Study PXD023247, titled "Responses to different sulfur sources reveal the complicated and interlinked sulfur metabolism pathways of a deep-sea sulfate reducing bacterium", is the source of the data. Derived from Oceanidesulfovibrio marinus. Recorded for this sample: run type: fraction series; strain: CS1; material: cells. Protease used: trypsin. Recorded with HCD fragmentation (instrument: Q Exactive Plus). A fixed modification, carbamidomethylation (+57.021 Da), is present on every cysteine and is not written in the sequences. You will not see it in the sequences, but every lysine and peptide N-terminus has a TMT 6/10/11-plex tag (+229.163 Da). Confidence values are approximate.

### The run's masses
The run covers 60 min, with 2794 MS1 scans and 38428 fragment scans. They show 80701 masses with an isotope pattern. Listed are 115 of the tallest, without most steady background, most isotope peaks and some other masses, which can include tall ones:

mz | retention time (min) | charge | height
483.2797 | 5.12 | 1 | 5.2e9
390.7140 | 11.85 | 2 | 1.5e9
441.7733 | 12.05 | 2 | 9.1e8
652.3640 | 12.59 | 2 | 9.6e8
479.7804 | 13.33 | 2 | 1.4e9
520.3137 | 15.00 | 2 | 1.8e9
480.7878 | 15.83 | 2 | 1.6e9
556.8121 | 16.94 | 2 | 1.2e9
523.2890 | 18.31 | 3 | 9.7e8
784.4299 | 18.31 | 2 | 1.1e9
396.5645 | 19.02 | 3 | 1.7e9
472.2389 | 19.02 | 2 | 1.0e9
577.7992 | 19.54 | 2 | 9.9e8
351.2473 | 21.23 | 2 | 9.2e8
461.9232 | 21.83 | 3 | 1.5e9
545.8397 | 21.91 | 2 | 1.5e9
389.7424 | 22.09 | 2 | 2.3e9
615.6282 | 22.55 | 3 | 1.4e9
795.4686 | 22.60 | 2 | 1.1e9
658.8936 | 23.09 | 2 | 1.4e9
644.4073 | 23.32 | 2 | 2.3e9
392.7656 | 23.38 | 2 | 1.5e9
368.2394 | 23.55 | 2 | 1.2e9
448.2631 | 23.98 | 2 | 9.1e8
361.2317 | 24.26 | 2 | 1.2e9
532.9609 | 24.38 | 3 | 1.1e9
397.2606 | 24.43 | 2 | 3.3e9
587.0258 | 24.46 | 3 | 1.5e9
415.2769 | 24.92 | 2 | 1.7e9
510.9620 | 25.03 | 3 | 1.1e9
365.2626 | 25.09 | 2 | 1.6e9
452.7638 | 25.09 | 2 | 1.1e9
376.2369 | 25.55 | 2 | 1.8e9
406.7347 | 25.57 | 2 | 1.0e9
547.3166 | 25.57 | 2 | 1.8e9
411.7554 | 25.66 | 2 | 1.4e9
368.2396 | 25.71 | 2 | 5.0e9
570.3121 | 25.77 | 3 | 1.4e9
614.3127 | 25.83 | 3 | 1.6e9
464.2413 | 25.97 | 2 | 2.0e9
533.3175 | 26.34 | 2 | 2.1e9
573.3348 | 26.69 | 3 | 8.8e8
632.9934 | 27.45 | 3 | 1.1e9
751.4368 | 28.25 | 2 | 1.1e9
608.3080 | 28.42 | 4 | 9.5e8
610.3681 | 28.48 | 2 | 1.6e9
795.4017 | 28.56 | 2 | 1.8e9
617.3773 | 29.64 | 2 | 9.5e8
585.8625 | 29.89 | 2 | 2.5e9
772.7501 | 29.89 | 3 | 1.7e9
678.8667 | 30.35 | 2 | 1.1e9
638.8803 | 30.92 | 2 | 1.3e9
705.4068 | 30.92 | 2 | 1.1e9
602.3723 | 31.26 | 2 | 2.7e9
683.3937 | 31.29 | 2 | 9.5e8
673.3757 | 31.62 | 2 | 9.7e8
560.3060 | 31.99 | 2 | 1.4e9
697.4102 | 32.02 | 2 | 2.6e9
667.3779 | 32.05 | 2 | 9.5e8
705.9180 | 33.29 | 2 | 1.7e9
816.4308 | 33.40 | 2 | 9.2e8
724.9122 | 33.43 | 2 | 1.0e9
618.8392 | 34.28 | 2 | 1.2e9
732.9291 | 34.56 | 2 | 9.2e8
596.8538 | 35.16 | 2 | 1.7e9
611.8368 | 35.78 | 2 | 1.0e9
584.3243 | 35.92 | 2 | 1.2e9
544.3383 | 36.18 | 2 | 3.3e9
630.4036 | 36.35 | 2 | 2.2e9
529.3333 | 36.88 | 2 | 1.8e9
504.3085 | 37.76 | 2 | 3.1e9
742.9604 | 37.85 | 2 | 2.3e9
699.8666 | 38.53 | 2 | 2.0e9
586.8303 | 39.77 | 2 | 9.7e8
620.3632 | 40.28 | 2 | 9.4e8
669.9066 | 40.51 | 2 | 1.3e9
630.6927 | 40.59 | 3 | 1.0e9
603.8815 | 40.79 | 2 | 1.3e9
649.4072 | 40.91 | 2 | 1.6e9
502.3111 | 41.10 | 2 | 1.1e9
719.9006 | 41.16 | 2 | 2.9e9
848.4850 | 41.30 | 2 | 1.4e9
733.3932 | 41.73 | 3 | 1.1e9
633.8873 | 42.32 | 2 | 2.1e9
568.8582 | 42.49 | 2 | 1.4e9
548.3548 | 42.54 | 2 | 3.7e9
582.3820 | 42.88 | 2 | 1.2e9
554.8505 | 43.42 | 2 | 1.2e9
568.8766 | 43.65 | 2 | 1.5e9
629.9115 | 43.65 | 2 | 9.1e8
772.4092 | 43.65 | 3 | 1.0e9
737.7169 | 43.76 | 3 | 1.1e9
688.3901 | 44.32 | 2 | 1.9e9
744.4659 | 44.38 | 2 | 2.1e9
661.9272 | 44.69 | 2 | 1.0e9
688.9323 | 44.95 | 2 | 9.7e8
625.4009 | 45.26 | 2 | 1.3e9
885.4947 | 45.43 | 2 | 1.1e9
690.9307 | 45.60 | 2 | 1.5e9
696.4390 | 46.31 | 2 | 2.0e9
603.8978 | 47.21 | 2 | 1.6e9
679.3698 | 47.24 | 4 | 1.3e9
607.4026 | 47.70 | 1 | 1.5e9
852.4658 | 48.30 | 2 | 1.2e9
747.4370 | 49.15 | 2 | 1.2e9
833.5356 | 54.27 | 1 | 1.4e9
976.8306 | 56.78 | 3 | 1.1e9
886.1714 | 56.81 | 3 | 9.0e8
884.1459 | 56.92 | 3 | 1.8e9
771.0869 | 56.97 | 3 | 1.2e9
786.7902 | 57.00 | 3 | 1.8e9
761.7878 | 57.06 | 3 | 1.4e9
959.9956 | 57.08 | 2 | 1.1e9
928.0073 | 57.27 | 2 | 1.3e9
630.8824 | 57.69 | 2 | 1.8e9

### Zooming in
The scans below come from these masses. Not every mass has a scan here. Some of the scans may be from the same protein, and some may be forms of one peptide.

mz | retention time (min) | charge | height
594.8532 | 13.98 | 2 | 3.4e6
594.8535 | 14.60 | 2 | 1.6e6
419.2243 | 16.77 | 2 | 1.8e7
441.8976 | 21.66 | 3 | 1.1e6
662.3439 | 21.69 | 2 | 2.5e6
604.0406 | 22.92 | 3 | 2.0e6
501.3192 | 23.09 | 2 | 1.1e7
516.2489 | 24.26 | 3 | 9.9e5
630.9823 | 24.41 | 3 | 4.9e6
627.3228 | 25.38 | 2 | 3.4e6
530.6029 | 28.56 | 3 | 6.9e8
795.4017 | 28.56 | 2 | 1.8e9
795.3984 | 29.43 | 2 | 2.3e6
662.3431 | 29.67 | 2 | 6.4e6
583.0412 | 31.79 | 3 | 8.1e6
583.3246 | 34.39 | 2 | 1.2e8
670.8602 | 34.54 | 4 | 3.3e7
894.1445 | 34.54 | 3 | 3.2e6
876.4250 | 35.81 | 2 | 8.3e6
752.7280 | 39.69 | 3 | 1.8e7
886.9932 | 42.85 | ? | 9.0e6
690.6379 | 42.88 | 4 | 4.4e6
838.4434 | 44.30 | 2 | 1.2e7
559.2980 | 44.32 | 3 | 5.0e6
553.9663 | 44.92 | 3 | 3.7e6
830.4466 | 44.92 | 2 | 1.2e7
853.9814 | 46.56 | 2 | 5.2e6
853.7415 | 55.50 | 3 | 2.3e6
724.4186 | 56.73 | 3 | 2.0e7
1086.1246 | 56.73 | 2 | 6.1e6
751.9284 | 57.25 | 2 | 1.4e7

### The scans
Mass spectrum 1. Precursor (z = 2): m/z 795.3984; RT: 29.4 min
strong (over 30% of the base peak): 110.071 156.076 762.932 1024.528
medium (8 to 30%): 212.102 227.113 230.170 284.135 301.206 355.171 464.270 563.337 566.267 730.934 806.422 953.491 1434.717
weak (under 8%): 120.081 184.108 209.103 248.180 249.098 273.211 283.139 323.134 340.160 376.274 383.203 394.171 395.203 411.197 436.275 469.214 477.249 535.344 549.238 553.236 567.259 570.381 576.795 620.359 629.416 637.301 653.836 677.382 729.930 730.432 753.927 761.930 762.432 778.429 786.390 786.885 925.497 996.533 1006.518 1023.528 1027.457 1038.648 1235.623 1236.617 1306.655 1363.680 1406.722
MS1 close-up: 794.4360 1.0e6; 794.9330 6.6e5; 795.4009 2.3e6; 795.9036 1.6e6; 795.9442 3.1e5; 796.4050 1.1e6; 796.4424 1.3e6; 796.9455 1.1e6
What it could be:
1. AYVGGEFAPNAGAH (high, 99%)
From: Dissimilatory-type sulfite reductase subunit alpha (dsrA, A0A6P1ZMT0)
Peak annotations:
immonium H: 110.071
immonium F: 120.081
y1: 156.076
int. PN-CO: 184.108
y2-H2O: 209.103
int. PN: 212.102
y2: 227.113
intact tag: 230.170
a1: 273.211
int. APN: 283.139
y3: 284.135
b1: 301.206
int. PNAG: 340.160
y4: 355.171
int. PNAGA: 411.197
a2: 436.275
b2: 464.270
y5: 469.214
a3: 535.344
y6-NH3: 549.238
b3: 563.337
y6: 566.267
b4: 620.359
y7: 637.301
b5: 677.382
a6: 778.429
prec-H2O++: 786.390
prec-NH3++: 786.885
b6: 806.422
a7: 925.497
b7: 953.491
a8: 996.533
b8-H2O: 1006.518
b8: 1024.528
y11: 1027.457
b10: 1235.623
b10 iso1: 1236.617
b11: 1306.655
b12: 1363.680
a13: 1406.722
b13: 1434.717

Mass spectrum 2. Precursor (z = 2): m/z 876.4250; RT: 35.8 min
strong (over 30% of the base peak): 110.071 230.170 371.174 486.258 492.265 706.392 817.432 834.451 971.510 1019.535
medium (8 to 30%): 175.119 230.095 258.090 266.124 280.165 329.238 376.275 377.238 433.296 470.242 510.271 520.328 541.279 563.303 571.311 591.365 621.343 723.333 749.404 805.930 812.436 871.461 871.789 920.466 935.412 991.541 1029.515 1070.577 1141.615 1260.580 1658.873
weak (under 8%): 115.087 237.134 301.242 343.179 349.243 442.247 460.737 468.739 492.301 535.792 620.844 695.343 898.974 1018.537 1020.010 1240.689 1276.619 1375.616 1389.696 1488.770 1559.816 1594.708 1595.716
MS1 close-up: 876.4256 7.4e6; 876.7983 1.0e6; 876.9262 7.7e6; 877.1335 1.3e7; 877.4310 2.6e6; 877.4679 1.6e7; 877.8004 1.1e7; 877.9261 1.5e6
What it could be:
1. FDACPN[+0.9840]GCVAAIAR (medium, 80%)
2. anything else (very low, 20%)
From: Dissimilatory-type sulfite reductase subunit alpha (dsrA, A0A6P1ZMT0), if the peptide is right
Peak annotations:
y1: 175.119
intact tag: 230.170
a1: 349.243
b1: 377.238
b2: 492.265
b3: 563.303
b4: 723.333
y8: 817.432
b6: 935.412
y10: 1029.515
y12: 1260.580
y13: 1375.616

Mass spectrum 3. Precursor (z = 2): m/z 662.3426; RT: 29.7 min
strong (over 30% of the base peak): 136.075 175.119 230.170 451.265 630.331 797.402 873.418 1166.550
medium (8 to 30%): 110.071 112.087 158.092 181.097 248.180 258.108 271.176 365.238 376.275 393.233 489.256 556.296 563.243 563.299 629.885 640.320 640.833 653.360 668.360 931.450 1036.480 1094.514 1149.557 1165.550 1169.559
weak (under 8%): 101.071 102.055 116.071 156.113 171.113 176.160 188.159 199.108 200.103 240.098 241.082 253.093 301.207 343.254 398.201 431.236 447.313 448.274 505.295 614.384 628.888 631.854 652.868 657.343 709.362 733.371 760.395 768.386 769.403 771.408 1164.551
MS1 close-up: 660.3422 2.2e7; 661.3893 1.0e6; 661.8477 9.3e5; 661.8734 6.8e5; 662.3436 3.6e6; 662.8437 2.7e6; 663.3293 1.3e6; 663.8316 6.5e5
What it could be:
1. YYTTDYLR (high, 99%)
From: Dissimilatory-type sulfite reductase subunit alpha (dsrA, A0A6P1ZMT0)
Peak annotations:
immonium R-NH3: 112.087
immonium Y: 136.075
y1-NH3: 158.092
y1: 175.119
intact tag: 230.170
y2-NH3: 271.176
a1: 365.238
b1: 393.233
y3: 451.265
b2: 556.296
b3: 657.343
y6: 768.386
b5: 873.418
y7: 931.450
b6: 1036.480
b7: 1149.557

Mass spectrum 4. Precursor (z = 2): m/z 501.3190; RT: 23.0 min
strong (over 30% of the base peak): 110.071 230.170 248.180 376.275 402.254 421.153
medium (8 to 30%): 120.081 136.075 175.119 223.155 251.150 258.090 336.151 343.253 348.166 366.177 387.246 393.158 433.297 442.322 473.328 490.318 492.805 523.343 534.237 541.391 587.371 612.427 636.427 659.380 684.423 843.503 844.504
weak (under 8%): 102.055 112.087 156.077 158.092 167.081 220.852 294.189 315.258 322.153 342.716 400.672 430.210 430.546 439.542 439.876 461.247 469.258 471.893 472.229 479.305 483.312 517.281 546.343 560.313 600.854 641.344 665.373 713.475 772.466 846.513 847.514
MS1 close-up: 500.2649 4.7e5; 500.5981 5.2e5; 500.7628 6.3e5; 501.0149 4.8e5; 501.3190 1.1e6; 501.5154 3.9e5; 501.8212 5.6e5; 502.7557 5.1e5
What it could be:
1. LVVATNR (fairly high, 90%)
From: Sigma-54-dependent Fis family transcriptional regulator (DQK91_11415, A0A6P1ZJ91)
Peak annotations:
immonium R-NH3: 112.087
y1-NH3: 158.092
y1: 175.119
intact tag: 230.170
a1: 315.258
b1: 343.253
b2: 442.322
y4: 461.247
prec-NH3++: 492.805
b3: 541.391
y5: 560.313
b4: 612.427
y6: 659.380
b5: 713.475

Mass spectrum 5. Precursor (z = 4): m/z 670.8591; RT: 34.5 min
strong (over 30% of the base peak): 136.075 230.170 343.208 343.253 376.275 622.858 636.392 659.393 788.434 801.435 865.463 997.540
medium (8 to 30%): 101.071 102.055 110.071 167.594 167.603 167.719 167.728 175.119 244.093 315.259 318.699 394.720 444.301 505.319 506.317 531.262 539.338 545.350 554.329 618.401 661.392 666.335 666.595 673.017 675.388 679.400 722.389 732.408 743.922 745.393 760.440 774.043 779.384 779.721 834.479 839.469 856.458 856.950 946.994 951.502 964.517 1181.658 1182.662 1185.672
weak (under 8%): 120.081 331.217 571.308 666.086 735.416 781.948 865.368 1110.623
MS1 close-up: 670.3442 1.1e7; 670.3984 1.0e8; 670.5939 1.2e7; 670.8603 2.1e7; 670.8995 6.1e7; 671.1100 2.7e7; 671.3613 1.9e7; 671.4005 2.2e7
What it could be:
1. TLTNEYQDELHRPAFPYK (high, 99%)
From: Dissimilatory-type sulfite reductase subunit alpha (dsrA, A0A6P1ZMT0)
Peak annotations:
immonium Q: 101.071
immonium E: 102.055
immonium H: 110.071
immonium F: 120.081
immonium Y: 136.075
intact tag: 230.170
int. NE: 244.093
y3++: 318.699
b1: 331.217
y1: 376.275
b2: 444.301
y2: 539.338
b3: 545.350
y7++: 554.329
y8++: 622.858
y3: 636.392
b4: 659.393
prec-NH3++++: 666.595
y9++: 679.400
y10++: 743.922
a5: 760.440
b5: 788.434
y11++: 801.435
y12-H2O++: 856.458
y12-NH3++: 856.950
y12++: 865.463
y13++: 946.994
b6: 951.502

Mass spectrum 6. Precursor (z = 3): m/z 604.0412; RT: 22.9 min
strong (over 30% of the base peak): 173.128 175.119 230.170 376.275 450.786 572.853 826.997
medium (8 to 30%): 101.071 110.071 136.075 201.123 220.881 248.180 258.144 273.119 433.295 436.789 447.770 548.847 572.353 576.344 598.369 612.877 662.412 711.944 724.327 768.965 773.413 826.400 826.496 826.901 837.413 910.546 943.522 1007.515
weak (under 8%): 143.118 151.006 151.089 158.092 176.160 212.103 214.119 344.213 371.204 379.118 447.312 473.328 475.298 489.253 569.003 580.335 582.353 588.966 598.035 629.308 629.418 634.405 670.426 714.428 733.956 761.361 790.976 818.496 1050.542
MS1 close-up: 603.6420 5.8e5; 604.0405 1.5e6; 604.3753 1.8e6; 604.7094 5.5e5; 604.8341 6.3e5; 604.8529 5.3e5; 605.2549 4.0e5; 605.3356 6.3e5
What it could be:
1. NQAKPVQVVNVR (high, 99%)
From: Hydantoinase/oxoprolinase family protein (E8L03_14585, A0ABX6NHG3)
Peak annotations:
immonium Q: 101.071
y1-NH3: 158.092
y1: 175.119
intact tag: 230.170
b1: 344.213
y3-NH3: 371.204
b4++: 450.786
b6++: 548.847
prec-H2O+++: 598.035
prec-NH3+++: 598.369
b7++: 612.877
y9++: 634.405
b8++: 662.412
b9++: 711.944
y6: 714.428
y11++: 733.956
b10++: 768.965
b11++: 818.496
y8: 910.546

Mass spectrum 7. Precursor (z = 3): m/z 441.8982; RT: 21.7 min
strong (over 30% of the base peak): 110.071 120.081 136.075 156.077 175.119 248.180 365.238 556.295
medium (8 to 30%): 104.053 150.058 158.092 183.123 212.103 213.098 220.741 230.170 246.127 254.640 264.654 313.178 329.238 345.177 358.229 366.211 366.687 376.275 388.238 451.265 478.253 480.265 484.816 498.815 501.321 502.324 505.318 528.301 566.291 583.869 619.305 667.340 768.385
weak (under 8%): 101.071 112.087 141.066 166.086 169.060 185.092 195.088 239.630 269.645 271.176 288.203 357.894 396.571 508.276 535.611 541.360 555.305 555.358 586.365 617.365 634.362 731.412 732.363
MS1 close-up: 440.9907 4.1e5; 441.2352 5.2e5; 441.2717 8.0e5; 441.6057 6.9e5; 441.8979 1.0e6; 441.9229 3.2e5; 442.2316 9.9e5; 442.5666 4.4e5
The same neutral mass as scan 3, at another charge, but 8 min earlier. Shared peaks include scan 3's b2, y1, y3 and y6.
What it could be:
1. YYTTDYLR (high, 99%)
From: Dissimilatory-type sulfite reductase subunit alpha (dsrA, A0A6P1ZMT0)
Peak annotations:
immonium R-NH3: 112.087
immonium Y: 136.075
y1-NH3: 158.092
y1: 175.119
intact tag: 230.170
y2-NH3: 271.176
y2: 288.203
a1: 365.238
y3: 451.265
a2: 528.301
b2: 556.295
y4: 566.291
y5: 667.340
y6: 768.385

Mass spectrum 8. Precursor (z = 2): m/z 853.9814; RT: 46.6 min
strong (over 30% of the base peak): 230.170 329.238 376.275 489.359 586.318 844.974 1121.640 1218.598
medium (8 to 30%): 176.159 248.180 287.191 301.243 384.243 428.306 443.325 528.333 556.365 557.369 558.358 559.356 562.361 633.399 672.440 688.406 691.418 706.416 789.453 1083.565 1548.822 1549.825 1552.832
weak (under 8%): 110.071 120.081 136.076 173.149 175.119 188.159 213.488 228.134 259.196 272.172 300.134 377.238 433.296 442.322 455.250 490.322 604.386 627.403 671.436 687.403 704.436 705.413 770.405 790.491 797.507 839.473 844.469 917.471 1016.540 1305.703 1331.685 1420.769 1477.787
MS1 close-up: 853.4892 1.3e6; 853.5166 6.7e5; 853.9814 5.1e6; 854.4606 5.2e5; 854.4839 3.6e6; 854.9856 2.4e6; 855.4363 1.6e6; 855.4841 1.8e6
What it could be:
1. GPW[+15.9949]PSFVSDIK (medium, 75%)
2. anything else (very low, 25%)
From: Dissimilatory-type sulfite reductase subunit alpha (dsrA, A0A6P1ZMT0), if the peptide is right
Peak annotations:
immonium F: 120.081
intact tag: 230.170
a1: 259.196
b1: 287.191
int. PW[+15.9949]: 300.134
y1: 376.275
b2: 384.243
y2: 489.359
b3: 586.318
y3: 604.386
y4: 691.418
b5: 770.405
y5: 790.491
prec-H2O++: 844.974
b6: 917.471
b7: 1016.540
y8: 1121.640
b9: 1218.598
y9-H2O: 1305.703
b10: 1331.685
y10: 1420.769

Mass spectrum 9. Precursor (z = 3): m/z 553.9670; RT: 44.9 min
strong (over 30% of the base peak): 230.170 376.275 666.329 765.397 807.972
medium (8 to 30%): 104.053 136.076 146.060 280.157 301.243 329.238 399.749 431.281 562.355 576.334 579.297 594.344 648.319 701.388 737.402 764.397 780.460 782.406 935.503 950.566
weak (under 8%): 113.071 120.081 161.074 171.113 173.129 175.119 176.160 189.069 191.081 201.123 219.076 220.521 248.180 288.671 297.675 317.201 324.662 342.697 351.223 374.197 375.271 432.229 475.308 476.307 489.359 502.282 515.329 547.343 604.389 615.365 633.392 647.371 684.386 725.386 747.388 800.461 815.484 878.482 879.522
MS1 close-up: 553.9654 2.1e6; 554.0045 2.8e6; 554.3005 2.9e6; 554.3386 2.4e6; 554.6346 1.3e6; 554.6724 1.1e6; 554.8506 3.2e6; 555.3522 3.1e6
What it could be:
1. SDFSVIGMW[+31.9898]K (fairly high, 90%)
From: Dissimilatory-type sulfite reductase subunit alpha (dsrA, A0A6P1ZMT0)
Peak annotations:
immonium M: 104.053
immonium F: 120.081
int. GM-CO: 161.074
int. IG: 171.113
int. GM: 189.069
intact tag: 230.170
y2++: 297.675
b1: 317.201
y1: 376.275
b2: 432.229
y2-H2O: 576.334
b3: 579.297
y2: 594.344
b4-H2O: 648.319
b4: 666.329
y3: 725.386
a5: 737.402
b5-H2O: 747.388
y4-H2O: 764.397
b5: 765.397
y4: 782.406
b6: 878.482
b7: 935.503

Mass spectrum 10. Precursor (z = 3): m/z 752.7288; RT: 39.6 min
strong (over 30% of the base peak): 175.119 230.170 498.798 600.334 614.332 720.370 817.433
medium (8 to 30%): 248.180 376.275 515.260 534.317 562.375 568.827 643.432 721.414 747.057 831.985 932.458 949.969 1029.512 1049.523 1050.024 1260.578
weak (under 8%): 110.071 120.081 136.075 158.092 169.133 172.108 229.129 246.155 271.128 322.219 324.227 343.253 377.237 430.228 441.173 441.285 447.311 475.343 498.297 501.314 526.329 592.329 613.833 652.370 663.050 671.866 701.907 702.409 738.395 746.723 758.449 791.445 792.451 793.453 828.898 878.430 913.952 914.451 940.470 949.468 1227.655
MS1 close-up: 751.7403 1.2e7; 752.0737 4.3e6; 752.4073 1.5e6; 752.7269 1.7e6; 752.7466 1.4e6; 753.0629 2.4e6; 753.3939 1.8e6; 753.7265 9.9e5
What it could be:
1. FKFDACPN[+0.9840]GCVAAIAR (high, 99%)
From: Dissimilatory-type sulfite reductase subunit alpha (dsrA, A0A6P1ZMT0)
Peak annotations:
immonium F: 120.081
y1-NH3: 158.092
y1: 175.119
y2-NH3: 229.129
intact tag: 230.170
y2: 246.155
b1: 377.237
b3++: 441.285
b4++: 498.798
y5: 501.314
y10++: 515.260
b5++: 534.317
b6++: 614.332
b8++: 720.370
prec-H2O+++: 746.723
prec-H2O+++ iso1: 747.057
y8: 817.433
b10++: 828.898
b11++: 878.430
b12++: 913.952
b12++ iso1: 914.451
y9: 932.458
y15++: 940.470
b13++: 949.468
b13++ iso1: 949.969
y10: 1029.512
b6: 1227.655
y12: 1260.578

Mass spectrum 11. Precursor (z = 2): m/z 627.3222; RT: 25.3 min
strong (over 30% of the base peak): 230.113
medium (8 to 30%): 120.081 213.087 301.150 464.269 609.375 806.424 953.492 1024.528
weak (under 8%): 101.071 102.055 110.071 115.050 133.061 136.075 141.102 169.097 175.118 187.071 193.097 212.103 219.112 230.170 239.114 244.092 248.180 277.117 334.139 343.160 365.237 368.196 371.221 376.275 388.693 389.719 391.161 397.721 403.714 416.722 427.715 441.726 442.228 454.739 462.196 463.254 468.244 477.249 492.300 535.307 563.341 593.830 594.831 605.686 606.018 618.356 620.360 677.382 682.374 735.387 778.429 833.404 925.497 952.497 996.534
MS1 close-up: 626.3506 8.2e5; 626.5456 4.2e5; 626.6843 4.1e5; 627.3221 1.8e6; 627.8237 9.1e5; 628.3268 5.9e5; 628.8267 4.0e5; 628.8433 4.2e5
Relative to scan 1, this peptide measures about 336.15 Da lighter. Shared peaks include scan 1's b2, b3, b4, b5, b6, b7 and b8. Moved by the same mass: scan 1's y5 to 133.061 (y1 here), y6 to 230.113 (y2 here), y7 to 301.150 (y3 here).
What it could be:
1. AYVGGEFAPN (high, 99%)
From: Dissimilatory-type sulfite reductase subunit alpha (dsrA, A0A6P1ZMT0)
Peak annotations:
immonium E: 102.055
y1-H2O: 115.050
immonium F: 120.081
y1: 133.061
immonium Y: 136.075
int. AP-CO: 141.102
int. AP: 169.097
int. GE: 187.071
y2-H2O: 212.103
y2-NH3: 213.087
int. FA: 219.112
y2: 230.113
intact tag: 230.170
int. GGE: 244.092
int. EF: 277.117
y3: 301.150
int. GEF: 334.139
int. VGGE: 343.160
int. GGEF: 391.161
b2: 464.269
b3: 563.341
b4: 620.360
b5: 677.382
a6: 778.429
b6: 806.424
a7: 925.497
b7: 953.492
a8: 996.534
b8: 1024.528

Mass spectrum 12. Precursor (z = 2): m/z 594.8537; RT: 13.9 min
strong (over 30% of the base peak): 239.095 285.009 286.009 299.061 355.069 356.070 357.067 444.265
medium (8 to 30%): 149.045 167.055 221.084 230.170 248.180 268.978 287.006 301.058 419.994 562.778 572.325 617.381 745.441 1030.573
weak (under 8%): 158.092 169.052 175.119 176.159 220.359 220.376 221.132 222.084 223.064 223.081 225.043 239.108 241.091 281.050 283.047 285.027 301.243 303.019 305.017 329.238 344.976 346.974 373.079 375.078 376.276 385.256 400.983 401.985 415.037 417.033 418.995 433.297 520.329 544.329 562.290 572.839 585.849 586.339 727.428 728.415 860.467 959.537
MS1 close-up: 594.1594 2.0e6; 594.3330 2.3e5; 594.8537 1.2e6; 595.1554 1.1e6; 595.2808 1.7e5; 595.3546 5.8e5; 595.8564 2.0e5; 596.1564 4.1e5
What it could be:
1. VN[+0.9840]QPSGK (high, 99%)
From: Dissimilatory-type sulfite reductase subunit alpha (dsrA, A0A6P1ZMT0)
Peak annotations:
intact tag: 230.170
a1: 301.243
b1: 329.238
y1: 376.276
y2: 433.297
b2: 444.265
y3: 520.329
a3: 544.329
b3: 572.325
prec-H2O++: 585.849
prec-NH3++: 586.339
y4: 617.381
y5-H2O: 727.428
y5-NH3: 728.415
y5: 745.441
y6: 860.467

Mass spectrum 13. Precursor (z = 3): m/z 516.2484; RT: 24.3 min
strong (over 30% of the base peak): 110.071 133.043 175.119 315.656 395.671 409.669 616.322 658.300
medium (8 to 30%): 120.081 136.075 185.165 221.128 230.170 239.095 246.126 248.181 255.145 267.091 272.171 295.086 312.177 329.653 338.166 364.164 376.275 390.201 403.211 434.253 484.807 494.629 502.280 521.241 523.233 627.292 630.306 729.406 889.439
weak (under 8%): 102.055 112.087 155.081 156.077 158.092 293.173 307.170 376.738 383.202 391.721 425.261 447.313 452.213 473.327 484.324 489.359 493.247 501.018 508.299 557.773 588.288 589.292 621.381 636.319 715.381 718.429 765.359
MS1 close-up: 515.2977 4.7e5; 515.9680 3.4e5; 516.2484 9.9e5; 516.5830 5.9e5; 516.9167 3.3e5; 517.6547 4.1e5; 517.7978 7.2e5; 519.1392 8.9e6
What it could be:
1. CMHCINVMPR (high, 99%)
From: Dissimilatory-type sulfite reductase subunit alpha (dsrA, A0A6P1ZMT0)
Peak annotations:
immonium H: 110.071
immonium R-NH3: 112.087
immonium C(cam): 133.043
y1-NH3: 158.092
y1: 175.119
intact tag: 230.170
y2-NH3: 255.145
y2: 272.171
b3++: 329.653
b1: 390.201
y3: 403.211
b4++: 409.669
a2: 493.247
y4: 502.280
b2: 521.241
b6++: 523.233
y5: 616.322
a3: 630.306
b3: 658.300
y6: 729.406
y7: 889.439

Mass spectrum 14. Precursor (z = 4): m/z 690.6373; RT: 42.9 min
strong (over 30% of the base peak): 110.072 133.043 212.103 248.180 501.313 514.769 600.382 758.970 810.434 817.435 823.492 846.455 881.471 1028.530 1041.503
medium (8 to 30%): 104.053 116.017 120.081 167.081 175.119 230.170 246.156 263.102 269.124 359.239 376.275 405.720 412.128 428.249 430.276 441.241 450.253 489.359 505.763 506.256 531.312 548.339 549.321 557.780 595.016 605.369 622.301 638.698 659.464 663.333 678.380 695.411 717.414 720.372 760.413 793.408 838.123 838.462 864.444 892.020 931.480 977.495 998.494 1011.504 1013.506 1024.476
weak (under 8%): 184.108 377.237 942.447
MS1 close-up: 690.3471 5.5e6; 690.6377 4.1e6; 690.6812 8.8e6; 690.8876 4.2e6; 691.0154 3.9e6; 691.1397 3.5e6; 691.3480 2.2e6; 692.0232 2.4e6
Compared with scan 10, this peptide measures about 503.36 Da heavier. The peaks in common include scan 10's b1, y1, y2, y5 and y8.
What it could be:
1. FKFKFDACPNGCVAAIAR (high, 99%)
From: Dissimilatory-type sulfite reductase subunit alpha (dsrA, A0A6P1ZMT0)
Peak annotations:
immonium F: 120.081
immonium C(cam): 133.043
y1: 175.119
intact tag: 230.170
y2: 246.156
int. PNG: 269.124
y3: 359.239
b1: 377.237
y4: 430.276
y5: 501.313
y10-NH3++: 506.256
y10++: 514.769
y6: 600.382
y7: 760.413
y8: 817.435
y9: 931.480
y10-NH3: 1011.504
y16++: 1013.506
y10: 1028.530

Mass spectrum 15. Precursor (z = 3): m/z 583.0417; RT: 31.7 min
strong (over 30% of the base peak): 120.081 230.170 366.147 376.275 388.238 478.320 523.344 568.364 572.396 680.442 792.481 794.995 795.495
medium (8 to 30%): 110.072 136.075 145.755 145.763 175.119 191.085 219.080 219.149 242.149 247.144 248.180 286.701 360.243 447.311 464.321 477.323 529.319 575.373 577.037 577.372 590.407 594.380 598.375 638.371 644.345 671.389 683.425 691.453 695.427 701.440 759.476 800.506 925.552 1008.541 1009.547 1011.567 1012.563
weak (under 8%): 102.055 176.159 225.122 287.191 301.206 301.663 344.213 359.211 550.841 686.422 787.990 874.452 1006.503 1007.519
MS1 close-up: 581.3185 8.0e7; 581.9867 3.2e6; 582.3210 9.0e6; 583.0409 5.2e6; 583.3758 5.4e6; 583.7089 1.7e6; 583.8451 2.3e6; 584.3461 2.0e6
What it could be:
1. GTPIKPTFAK (high, 99%)
From: Hydantoinase/oxoprolinase family protein (E8L03_14585, A0ABX6NHG3)
Peak annotations:
immonium F: 120.081
intact tag: 230.170
b1: 287.191
a2: 360.243
y1: 376.275
b2: 388.238
y2: 447.311
b5++: 478.320
b7-H2O++: 568.364
y6++: 575.373
prec-H2O+++: 577.037
b7++: 577.372
y3: 594.380
b4: 598.375
y8++: 680.442
b9++: 686.422
y4: 695.427
y5: 792.481

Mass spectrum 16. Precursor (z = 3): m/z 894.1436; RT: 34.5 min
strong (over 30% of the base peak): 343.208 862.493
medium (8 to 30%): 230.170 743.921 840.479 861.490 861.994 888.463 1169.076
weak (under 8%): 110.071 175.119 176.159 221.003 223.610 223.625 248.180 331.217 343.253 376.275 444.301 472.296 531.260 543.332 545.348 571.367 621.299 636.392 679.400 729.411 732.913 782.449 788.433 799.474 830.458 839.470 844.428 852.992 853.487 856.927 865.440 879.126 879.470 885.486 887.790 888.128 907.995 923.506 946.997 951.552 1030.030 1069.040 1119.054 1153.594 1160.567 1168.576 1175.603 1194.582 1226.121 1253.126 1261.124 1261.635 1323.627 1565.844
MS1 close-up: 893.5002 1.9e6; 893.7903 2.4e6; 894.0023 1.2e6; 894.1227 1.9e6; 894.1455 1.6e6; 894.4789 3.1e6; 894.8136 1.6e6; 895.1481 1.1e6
The same neutral mass as scan 5, at another charge and at about the same time. Recurring here: that scan's b2, b3, b5, y1, y3, y9++, y10++ and y13++.
What it could be:
1. TLTNEYQDELHRPAFPYK (high, 99%)
From: Dissimilatory-type sulfite reductase subunit alpha (dsrA, A0A6P1ZMT0)
Peak annotations:
immonium H: 110.071
intact tag: 230.170
b1: 331.217
y1: 376.275
b2: 444.301
b3: 545.348
y3: 636.392
y9++: 679.400
y10++: 743.921
b5: 788.433
b12-NH3++: 856.927
b12++: 865.440
prec-NH3+++: 888.463
y13++: 946.997
y6: 951.552
y16++: 1119.054
y17++: 1175.603
b8: 1194.582
b9: 1323.627

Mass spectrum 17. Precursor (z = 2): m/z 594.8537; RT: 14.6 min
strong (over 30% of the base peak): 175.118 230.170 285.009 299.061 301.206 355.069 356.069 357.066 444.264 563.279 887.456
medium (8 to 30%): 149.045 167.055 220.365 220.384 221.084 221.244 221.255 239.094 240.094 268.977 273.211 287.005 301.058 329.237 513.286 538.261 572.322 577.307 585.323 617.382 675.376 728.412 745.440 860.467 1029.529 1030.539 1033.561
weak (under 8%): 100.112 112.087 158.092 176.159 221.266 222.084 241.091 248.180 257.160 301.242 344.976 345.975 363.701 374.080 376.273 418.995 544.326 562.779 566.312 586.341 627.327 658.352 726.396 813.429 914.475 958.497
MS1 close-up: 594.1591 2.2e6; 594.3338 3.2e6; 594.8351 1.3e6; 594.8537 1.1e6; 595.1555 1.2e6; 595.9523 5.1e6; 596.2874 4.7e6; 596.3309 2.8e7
What it could be:
1. VN[+0.9840]QPSGK (low, 45%)
2. anything else (low, 55%)
From: Dissimilatory-type sulfite reductase subunit alpha (dsrA, A0A6P1ZMT0), if the peptide is right
Peak annotations:
intact tag: 230.170
a1: 301.242
b1: 329.237
y1: 376.273
b2: 444.264
a3: 544.326
b3: 572.322
prec-NH3++: 586.341
y4: 617.382
y5-NH3: 728.412
y5: 745.440
b6: 813.429
y6: 860.467

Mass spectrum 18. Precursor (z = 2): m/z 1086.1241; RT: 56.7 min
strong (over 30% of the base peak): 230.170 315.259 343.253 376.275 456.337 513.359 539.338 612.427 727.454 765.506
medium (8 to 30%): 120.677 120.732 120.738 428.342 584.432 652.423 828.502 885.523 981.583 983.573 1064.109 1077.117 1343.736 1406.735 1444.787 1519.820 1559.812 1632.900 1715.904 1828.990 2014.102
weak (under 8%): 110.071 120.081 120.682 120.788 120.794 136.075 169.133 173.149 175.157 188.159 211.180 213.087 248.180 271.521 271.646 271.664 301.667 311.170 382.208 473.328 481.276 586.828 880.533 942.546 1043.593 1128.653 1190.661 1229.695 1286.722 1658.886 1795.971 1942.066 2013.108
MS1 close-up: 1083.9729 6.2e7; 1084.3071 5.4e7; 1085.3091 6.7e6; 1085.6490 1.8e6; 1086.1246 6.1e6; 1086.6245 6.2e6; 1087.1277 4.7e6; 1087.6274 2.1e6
What it could be:
1. IIGVDTGGTFTDLIYK (high, 99%)
From: Hydantoinase/oxoprolinase family protein (E8L03_14585, A0ABX6NHG3)
Peak annotations:
immonium F: 120.081
immonium Y: 136.075
intact tag: 230.170
a1: 315.259
b1: 343.253
y1: 376.275
a2: 428.342
b2: 456.337
b3: 513.359
y2: 539.338
a4: 584.432
b4: 612.427
y3: 652.423
b5: 727.454
y4: 765.506
b6: 828.502
y5: 880.533
b7: 885.523
b8: 942.546
y6: 981.583
b9: 1043.593
prec-H2O++: 1077.117
y7: 1128.653
b10: 1190.661
y8: 1229.695
y9: 1286.722
y10: 1343.736
b12: 1406.735
y11: 1444.787
b13: 1519.820
y12: 1559.812
b14: 1632.900
y13: 1658.886
y14: 1715.904
b15: 1795.971
y15: 1828.990

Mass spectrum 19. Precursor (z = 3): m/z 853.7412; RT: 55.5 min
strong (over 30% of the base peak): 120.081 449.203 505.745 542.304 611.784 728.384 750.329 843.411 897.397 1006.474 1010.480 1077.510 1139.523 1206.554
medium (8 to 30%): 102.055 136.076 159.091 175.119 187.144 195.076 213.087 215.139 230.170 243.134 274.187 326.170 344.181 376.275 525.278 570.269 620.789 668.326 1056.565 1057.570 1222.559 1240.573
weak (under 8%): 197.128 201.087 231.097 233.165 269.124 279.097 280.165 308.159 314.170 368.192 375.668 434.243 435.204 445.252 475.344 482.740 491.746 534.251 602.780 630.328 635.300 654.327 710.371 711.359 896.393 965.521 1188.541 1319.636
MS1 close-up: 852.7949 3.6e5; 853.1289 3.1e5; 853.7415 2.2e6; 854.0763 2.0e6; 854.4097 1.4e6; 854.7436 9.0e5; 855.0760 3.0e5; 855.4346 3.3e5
What it could be:
1. GCSTDFIETLEAYDWPGNVR (high, 99%)
From: Sigma-54-dependent Fis family transcriptional regulator (DQK91_11415, A0A6P1ZJ91)
Peak annotations:
immonium E: 102.055
immonium F: 120.081
immonium Y: 136.076
immonium W: 159.091
y1: 175.119
int. TL-CO: 187.144
int. TL-H2O: 197.128
int. EA: 201.087
int. ET-H2O: 213.087
int. TL: 215.139
intact tag: 230.170
int. ET: 231.097
int. IE: 243.134
int. PGN: 269.124
y2: 274.187
int. YD: 279.097
int. LEA: 314.170
int. IET-H2O: 326.170
int. IET: 344.181
int. PGNV: 368.192
y4: 445.252
y5-NH3: 525.278
b3: 534.251
y5: 542.304
b4: 635.300
y6-NH3: 711.359
y6: 728.384
b5: 750.329
y7: 843.411
b6: 897.397
y8: 1006.474
b7: 1010.480
y9: 1077.510
b8: 1139.523
y10-H2O: 1188.541
y10: 1206.554
b9-H2O: 1222.559
b9: 1240.573
y11: 1319.636

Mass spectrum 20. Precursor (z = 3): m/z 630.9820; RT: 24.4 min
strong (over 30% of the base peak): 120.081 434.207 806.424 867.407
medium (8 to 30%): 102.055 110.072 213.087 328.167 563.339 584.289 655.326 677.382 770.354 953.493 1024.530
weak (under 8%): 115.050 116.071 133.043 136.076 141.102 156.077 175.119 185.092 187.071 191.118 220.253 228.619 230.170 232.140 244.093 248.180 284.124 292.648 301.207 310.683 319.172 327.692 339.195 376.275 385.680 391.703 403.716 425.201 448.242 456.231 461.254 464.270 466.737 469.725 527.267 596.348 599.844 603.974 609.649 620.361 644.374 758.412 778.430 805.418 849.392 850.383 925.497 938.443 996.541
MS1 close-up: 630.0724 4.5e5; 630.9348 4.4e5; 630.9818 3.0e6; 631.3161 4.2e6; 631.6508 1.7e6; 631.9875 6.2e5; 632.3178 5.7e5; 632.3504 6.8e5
Relative to scan 1, the neutral mass is about 301.14 Da heavier. Shared peaks include that scan's b1, b2, b3, b4, b5, b6, b7 and b8. Shifted by that mass: that scan's y5 to 770.354 (y8 here), y6 to 867.407 (y9 here), y7 to 938.443 (y10 here).
What it could be:
1. AYVGGEFAPN[+0.9840]AGAHSGR (high, 99%)
From: Dissimilatory-type sulfite reductase subunit alpha (dsrA, A0A6P1ZMT0)
Peak annotations:
immonium E: 102.055
immonium H: 110.072
int. GG: 115.050
immonium F: 120.081
immonium Y: 136.076
y1: 175.119
int. PN[+0.9840]-CO: 185.092
int. GE: 187.071
int. PN[+0.9840]: 213.087
y4++: 228.619
intact tag: 230.170
y2: 232.140
int. GGE: 244.093
int. APN[+0.9840]: 284.124
y6++: 292.648
b1: 301.207
y3: 319.172
y7++: 328.167
y8++: 385.680
y9-H2O++: 425.201
y9++: 434.207
y4: 456.231
b2: 464.270
y10++: 469.725
y5: 527.267
b3: 563.339
y6: 584.289
b4: 620.361
y7: 655.326
b5: 677.382
y8: 770.354
a6: 778.430
b6: 806.424
y9-H2O: 849.392
y9-NH3: 850.383
y9: 867.407
a7: 925.497
y10: 938.443
b7: 953.493
a8: 996.541
b8: 1024.530

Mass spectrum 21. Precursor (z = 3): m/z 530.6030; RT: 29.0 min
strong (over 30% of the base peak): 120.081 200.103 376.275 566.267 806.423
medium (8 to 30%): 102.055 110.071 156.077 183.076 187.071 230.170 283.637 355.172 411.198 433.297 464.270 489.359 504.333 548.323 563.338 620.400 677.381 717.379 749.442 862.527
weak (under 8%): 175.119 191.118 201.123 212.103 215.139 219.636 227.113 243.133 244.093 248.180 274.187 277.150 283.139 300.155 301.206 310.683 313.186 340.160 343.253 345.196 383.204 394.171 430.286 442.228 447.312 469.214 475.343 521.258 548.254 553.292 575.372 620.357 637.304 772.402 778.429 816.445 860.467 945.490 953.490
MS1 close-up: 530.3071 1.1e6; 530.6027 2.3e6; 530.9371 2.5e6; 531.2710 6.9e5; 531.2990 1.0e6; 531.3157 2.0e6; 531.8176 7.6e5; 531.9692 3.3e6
The same neutral mass as scan 1, at another charge and at about the same time. Shared peaks include scan 1's b6, b7, y1, y2, y4, y5, y6 and y7.
What it could be:
1. AYVGGEFAPNAGAH (high, 99%)
From: Dissimilatory-type sulfite reductase subunit alpha (dsrA, A0A6P1ZMT0)
Peak annotations:
immonium E: 102.055
immonium H: 110.071
immonium F: 120.081
y1: 156.077
int. GE: 187.071
int. AGA: 200.103
int. PN: 212.103
y2: 227.113
intact tag: 230.170
int. GGE: 244.093
int. APN: 283.139
y6++: 283.637
b1: 301.206
int. PNAG: 340.160
y4: 355.172
int. PNAGA: 411.198
b2: 464.270
y5: 469.214
b3: 563.338
y6: 566.267
b4: 620.357
y7: 637.304
b5: 677.381
a6: 778.429
b6: 806.423
b7: 953.490

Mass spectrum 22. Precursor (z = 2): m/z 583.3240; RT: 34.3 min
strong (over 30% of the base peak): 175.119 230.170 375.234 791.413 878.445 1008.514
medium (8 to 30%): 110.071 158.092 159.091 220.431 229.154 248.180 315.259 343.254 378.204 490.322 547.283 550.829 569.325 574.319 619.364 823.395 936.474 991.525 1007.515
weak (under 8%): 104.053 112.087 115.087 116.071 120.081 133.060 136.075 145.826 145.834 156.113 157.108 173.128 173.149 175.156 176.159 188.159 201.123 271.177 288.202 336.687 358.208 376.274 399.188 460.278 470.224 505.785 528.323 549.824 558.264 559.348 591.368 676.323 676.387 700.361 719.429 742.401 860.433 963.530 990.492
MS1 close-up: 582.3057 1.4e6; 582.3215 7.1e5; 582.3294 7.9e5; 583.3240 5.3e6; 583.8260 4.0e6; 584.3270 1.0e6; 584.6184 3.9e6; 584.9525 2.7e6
What it could be:
1. LFEGDSLR (high, 99%)
From: Hydantoinase/oxoprolinase family protein (E8L03_14585, A0ABX6NHG3)
Peak annotations:
immonium R-NH3: 112.087
immonium F: 120.081
y1-H2O: 157.108
y1-NH3: 158.092
int. SL-CO: 173.128
y1: 175.119
int. SL: 201.123
intact tag: 230.170
y2-NH3: 271.177
y2: 288.202
a1: 315.259
b1: 343.254
y3-NH3: 358.208
y3: 375.234
b2: 490.322
y5: 547.283
prec-H2O++: 574.319
a3: 591.368
b3: 619.364
y6: 676.323
b4: 676.387
b5: 791.413
y7: 823.395
b6-H2O: 860.433
b6: 878.445
a7: 963.530
b7: 991.525

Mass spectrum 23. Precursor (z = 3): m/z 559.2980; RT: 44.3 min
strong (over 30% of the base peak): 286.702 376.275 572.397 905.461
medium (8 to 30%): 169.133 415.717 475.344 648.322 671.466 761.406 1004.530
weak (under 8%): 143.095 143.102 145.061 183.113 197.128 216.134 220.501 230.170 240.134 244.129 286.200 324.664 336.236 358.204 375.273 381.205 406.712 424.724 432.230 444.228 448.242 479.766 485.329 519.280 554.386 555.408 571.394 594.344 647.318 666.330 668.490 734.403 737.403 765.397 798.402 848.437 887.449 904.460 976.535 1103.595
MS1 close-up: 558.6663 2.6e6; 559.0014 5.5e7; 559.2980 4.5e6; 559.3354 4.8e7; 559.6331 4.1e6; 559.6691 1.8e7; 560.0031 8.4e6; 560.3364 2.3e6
Against scan 9, this peptide measures about 15.99 Da heavier. Recurring here: scan 9's b2, b4, b5, y1 and y2. Moved by the same mass: scan 9's y4 to 798.402.
What it could be:
1. SDFSVIGM[+15.9949]W[+31.9898]K (fairly high, 90%)
From: Dissimilatory-type sulfite reductase subunit alpha (dsrA, A0A6P1ZMT0)
Peak annotations:
intact tag: 230.170
y1: 376.275
b2: 432.230
y2: 594.344
b4-H2O: 648.322
b4: 666.330
y4-CH4SO: 734.403
a5: 737.403
b5: 765.397
y4: 798.402

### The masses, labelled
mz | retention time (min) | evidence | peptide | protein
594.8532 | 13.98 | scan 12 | VN[+0.9840]QPSGK | dsrA
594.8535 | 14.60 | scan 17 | VN[+0.9840]QPSGK (only a guess) | dsrA, if the peptide is right
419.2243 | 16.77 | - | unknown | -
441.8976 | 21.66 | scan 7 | YYTTDYLR | dsrA
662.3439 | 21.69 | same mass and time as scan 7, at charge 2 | YYTTDYLR | dsrA
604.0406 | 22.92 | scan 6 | NQAKPVQVVNVR | Hydantoinase/oxoprolinase family protein (A0ABX6NHG3)
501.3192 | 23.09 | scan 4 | LVVATNR | Sigma-54-dependent Fis family transcriptional regulator (A0A6P1ZJ91)
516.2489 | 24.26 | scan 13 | CMHCINVMPR | dsrA
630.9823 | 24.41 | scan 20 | AYVGGEFAPN[+0.9840]AGAHSGR | dsrA
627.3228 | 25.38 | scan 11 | AYVGGEFAPN | dsrA
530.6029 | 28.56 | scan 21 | AYVGGEFAPNAGAH | dsrA
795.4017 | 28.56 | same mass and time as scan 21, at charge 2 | AYVGGEFAPNAGAH | dsrA
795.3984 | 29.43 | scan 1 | AYVGGEFAPNAGAH | dsrA
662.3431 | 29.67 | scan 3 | YYTTDYLR | dsrA
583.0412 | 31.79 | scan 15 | GTPIKPTFAK | Hydantoinase/oxoprolinase family protein (A0ABX6NHG3)
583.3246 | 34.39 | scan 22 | LFEGDSLR | Hydantoinase/oxoprolinase family protein (A0ABX6NHG3)
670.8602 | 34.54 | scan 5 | TLTNEYQDELHRPAFPYK | dsrA
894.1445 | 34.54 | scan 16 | TLTNEYQDELHRPAFPYK | dsrA
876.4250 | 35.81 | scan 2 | FDACPN[+0.9840]GCVAAIAR (uncertain) | dsrA, if the peptide is right
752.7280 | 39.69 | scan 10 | FKFDACPN[+0.9840]GCVAAIAR | dsrA
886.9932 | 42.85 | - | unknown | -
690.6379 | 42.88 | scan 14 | FKFKFDACPNGCVAAIAR | dsrA
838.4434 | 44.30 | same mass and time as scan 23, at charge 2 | SDFSVIGM[+15.9949]W[+31.9898]K | dsrA
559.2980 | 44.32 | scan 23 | SDFSVIGM[+15.9949]W[+31.9898]K | dsrA
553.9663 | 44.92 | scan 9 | SDFSVIGMW[+31.9898]K | dsrA
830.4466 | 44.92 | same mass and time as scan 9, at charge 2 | SDFSVIGMW[+31.9898]K | dsrA
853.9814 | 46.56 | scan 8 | GPW[+15.9949]PSFVSDIK (uncertain) | dsrA, if the peptide is right
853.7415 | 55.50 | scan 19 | GCSTDFIETLEAYDWPGNVR | Sigma-54-dependent Fis family transcriptional regulator (A0A6P1ZJ91)
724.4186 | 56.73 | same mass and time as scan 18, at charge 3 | IIGVDTGGTFTDLIYK | Hydantoinase/oxoprolinase family protein (A0ABX6NHG3)
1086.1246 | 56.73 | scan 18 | IIGVDTGGTFTDLIYK | Hydantoinase/oxoprolinase family protein (A0ABX6NHG3)
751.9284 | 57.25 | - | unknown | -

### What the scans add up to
- Scans 1, 3, 5, 7, 9, 10, 11, 12, 13, 14, 16, 20, 21 and 23: 10 peptides of Dissimilatory-type sulfite reductase subunit alpha (dsrA, A0A6P1ZMT0). These scans cover residues 102-116, 196-241, 253-269 and 306-315 of its 437 residues. Scans 2, 8 and 17 may belong here too.
- Scans 4 and 19: 2 peptides of Sigma-54-dependent Fis family transcriptional regulator (DQK91_11415, A0A6P1ZJ91). These scans cover residues 276-282 and 339-358 of its 473 residues.
- Scans 6, 15, 18 and 22: 4 peptides of Hydantoinase/oxoprolinase family protein (E8L03_14585, A0ABX6NHG3). These scans cover residues 3-18, 217-224, 562-573 and 578-587 of its 663 residues.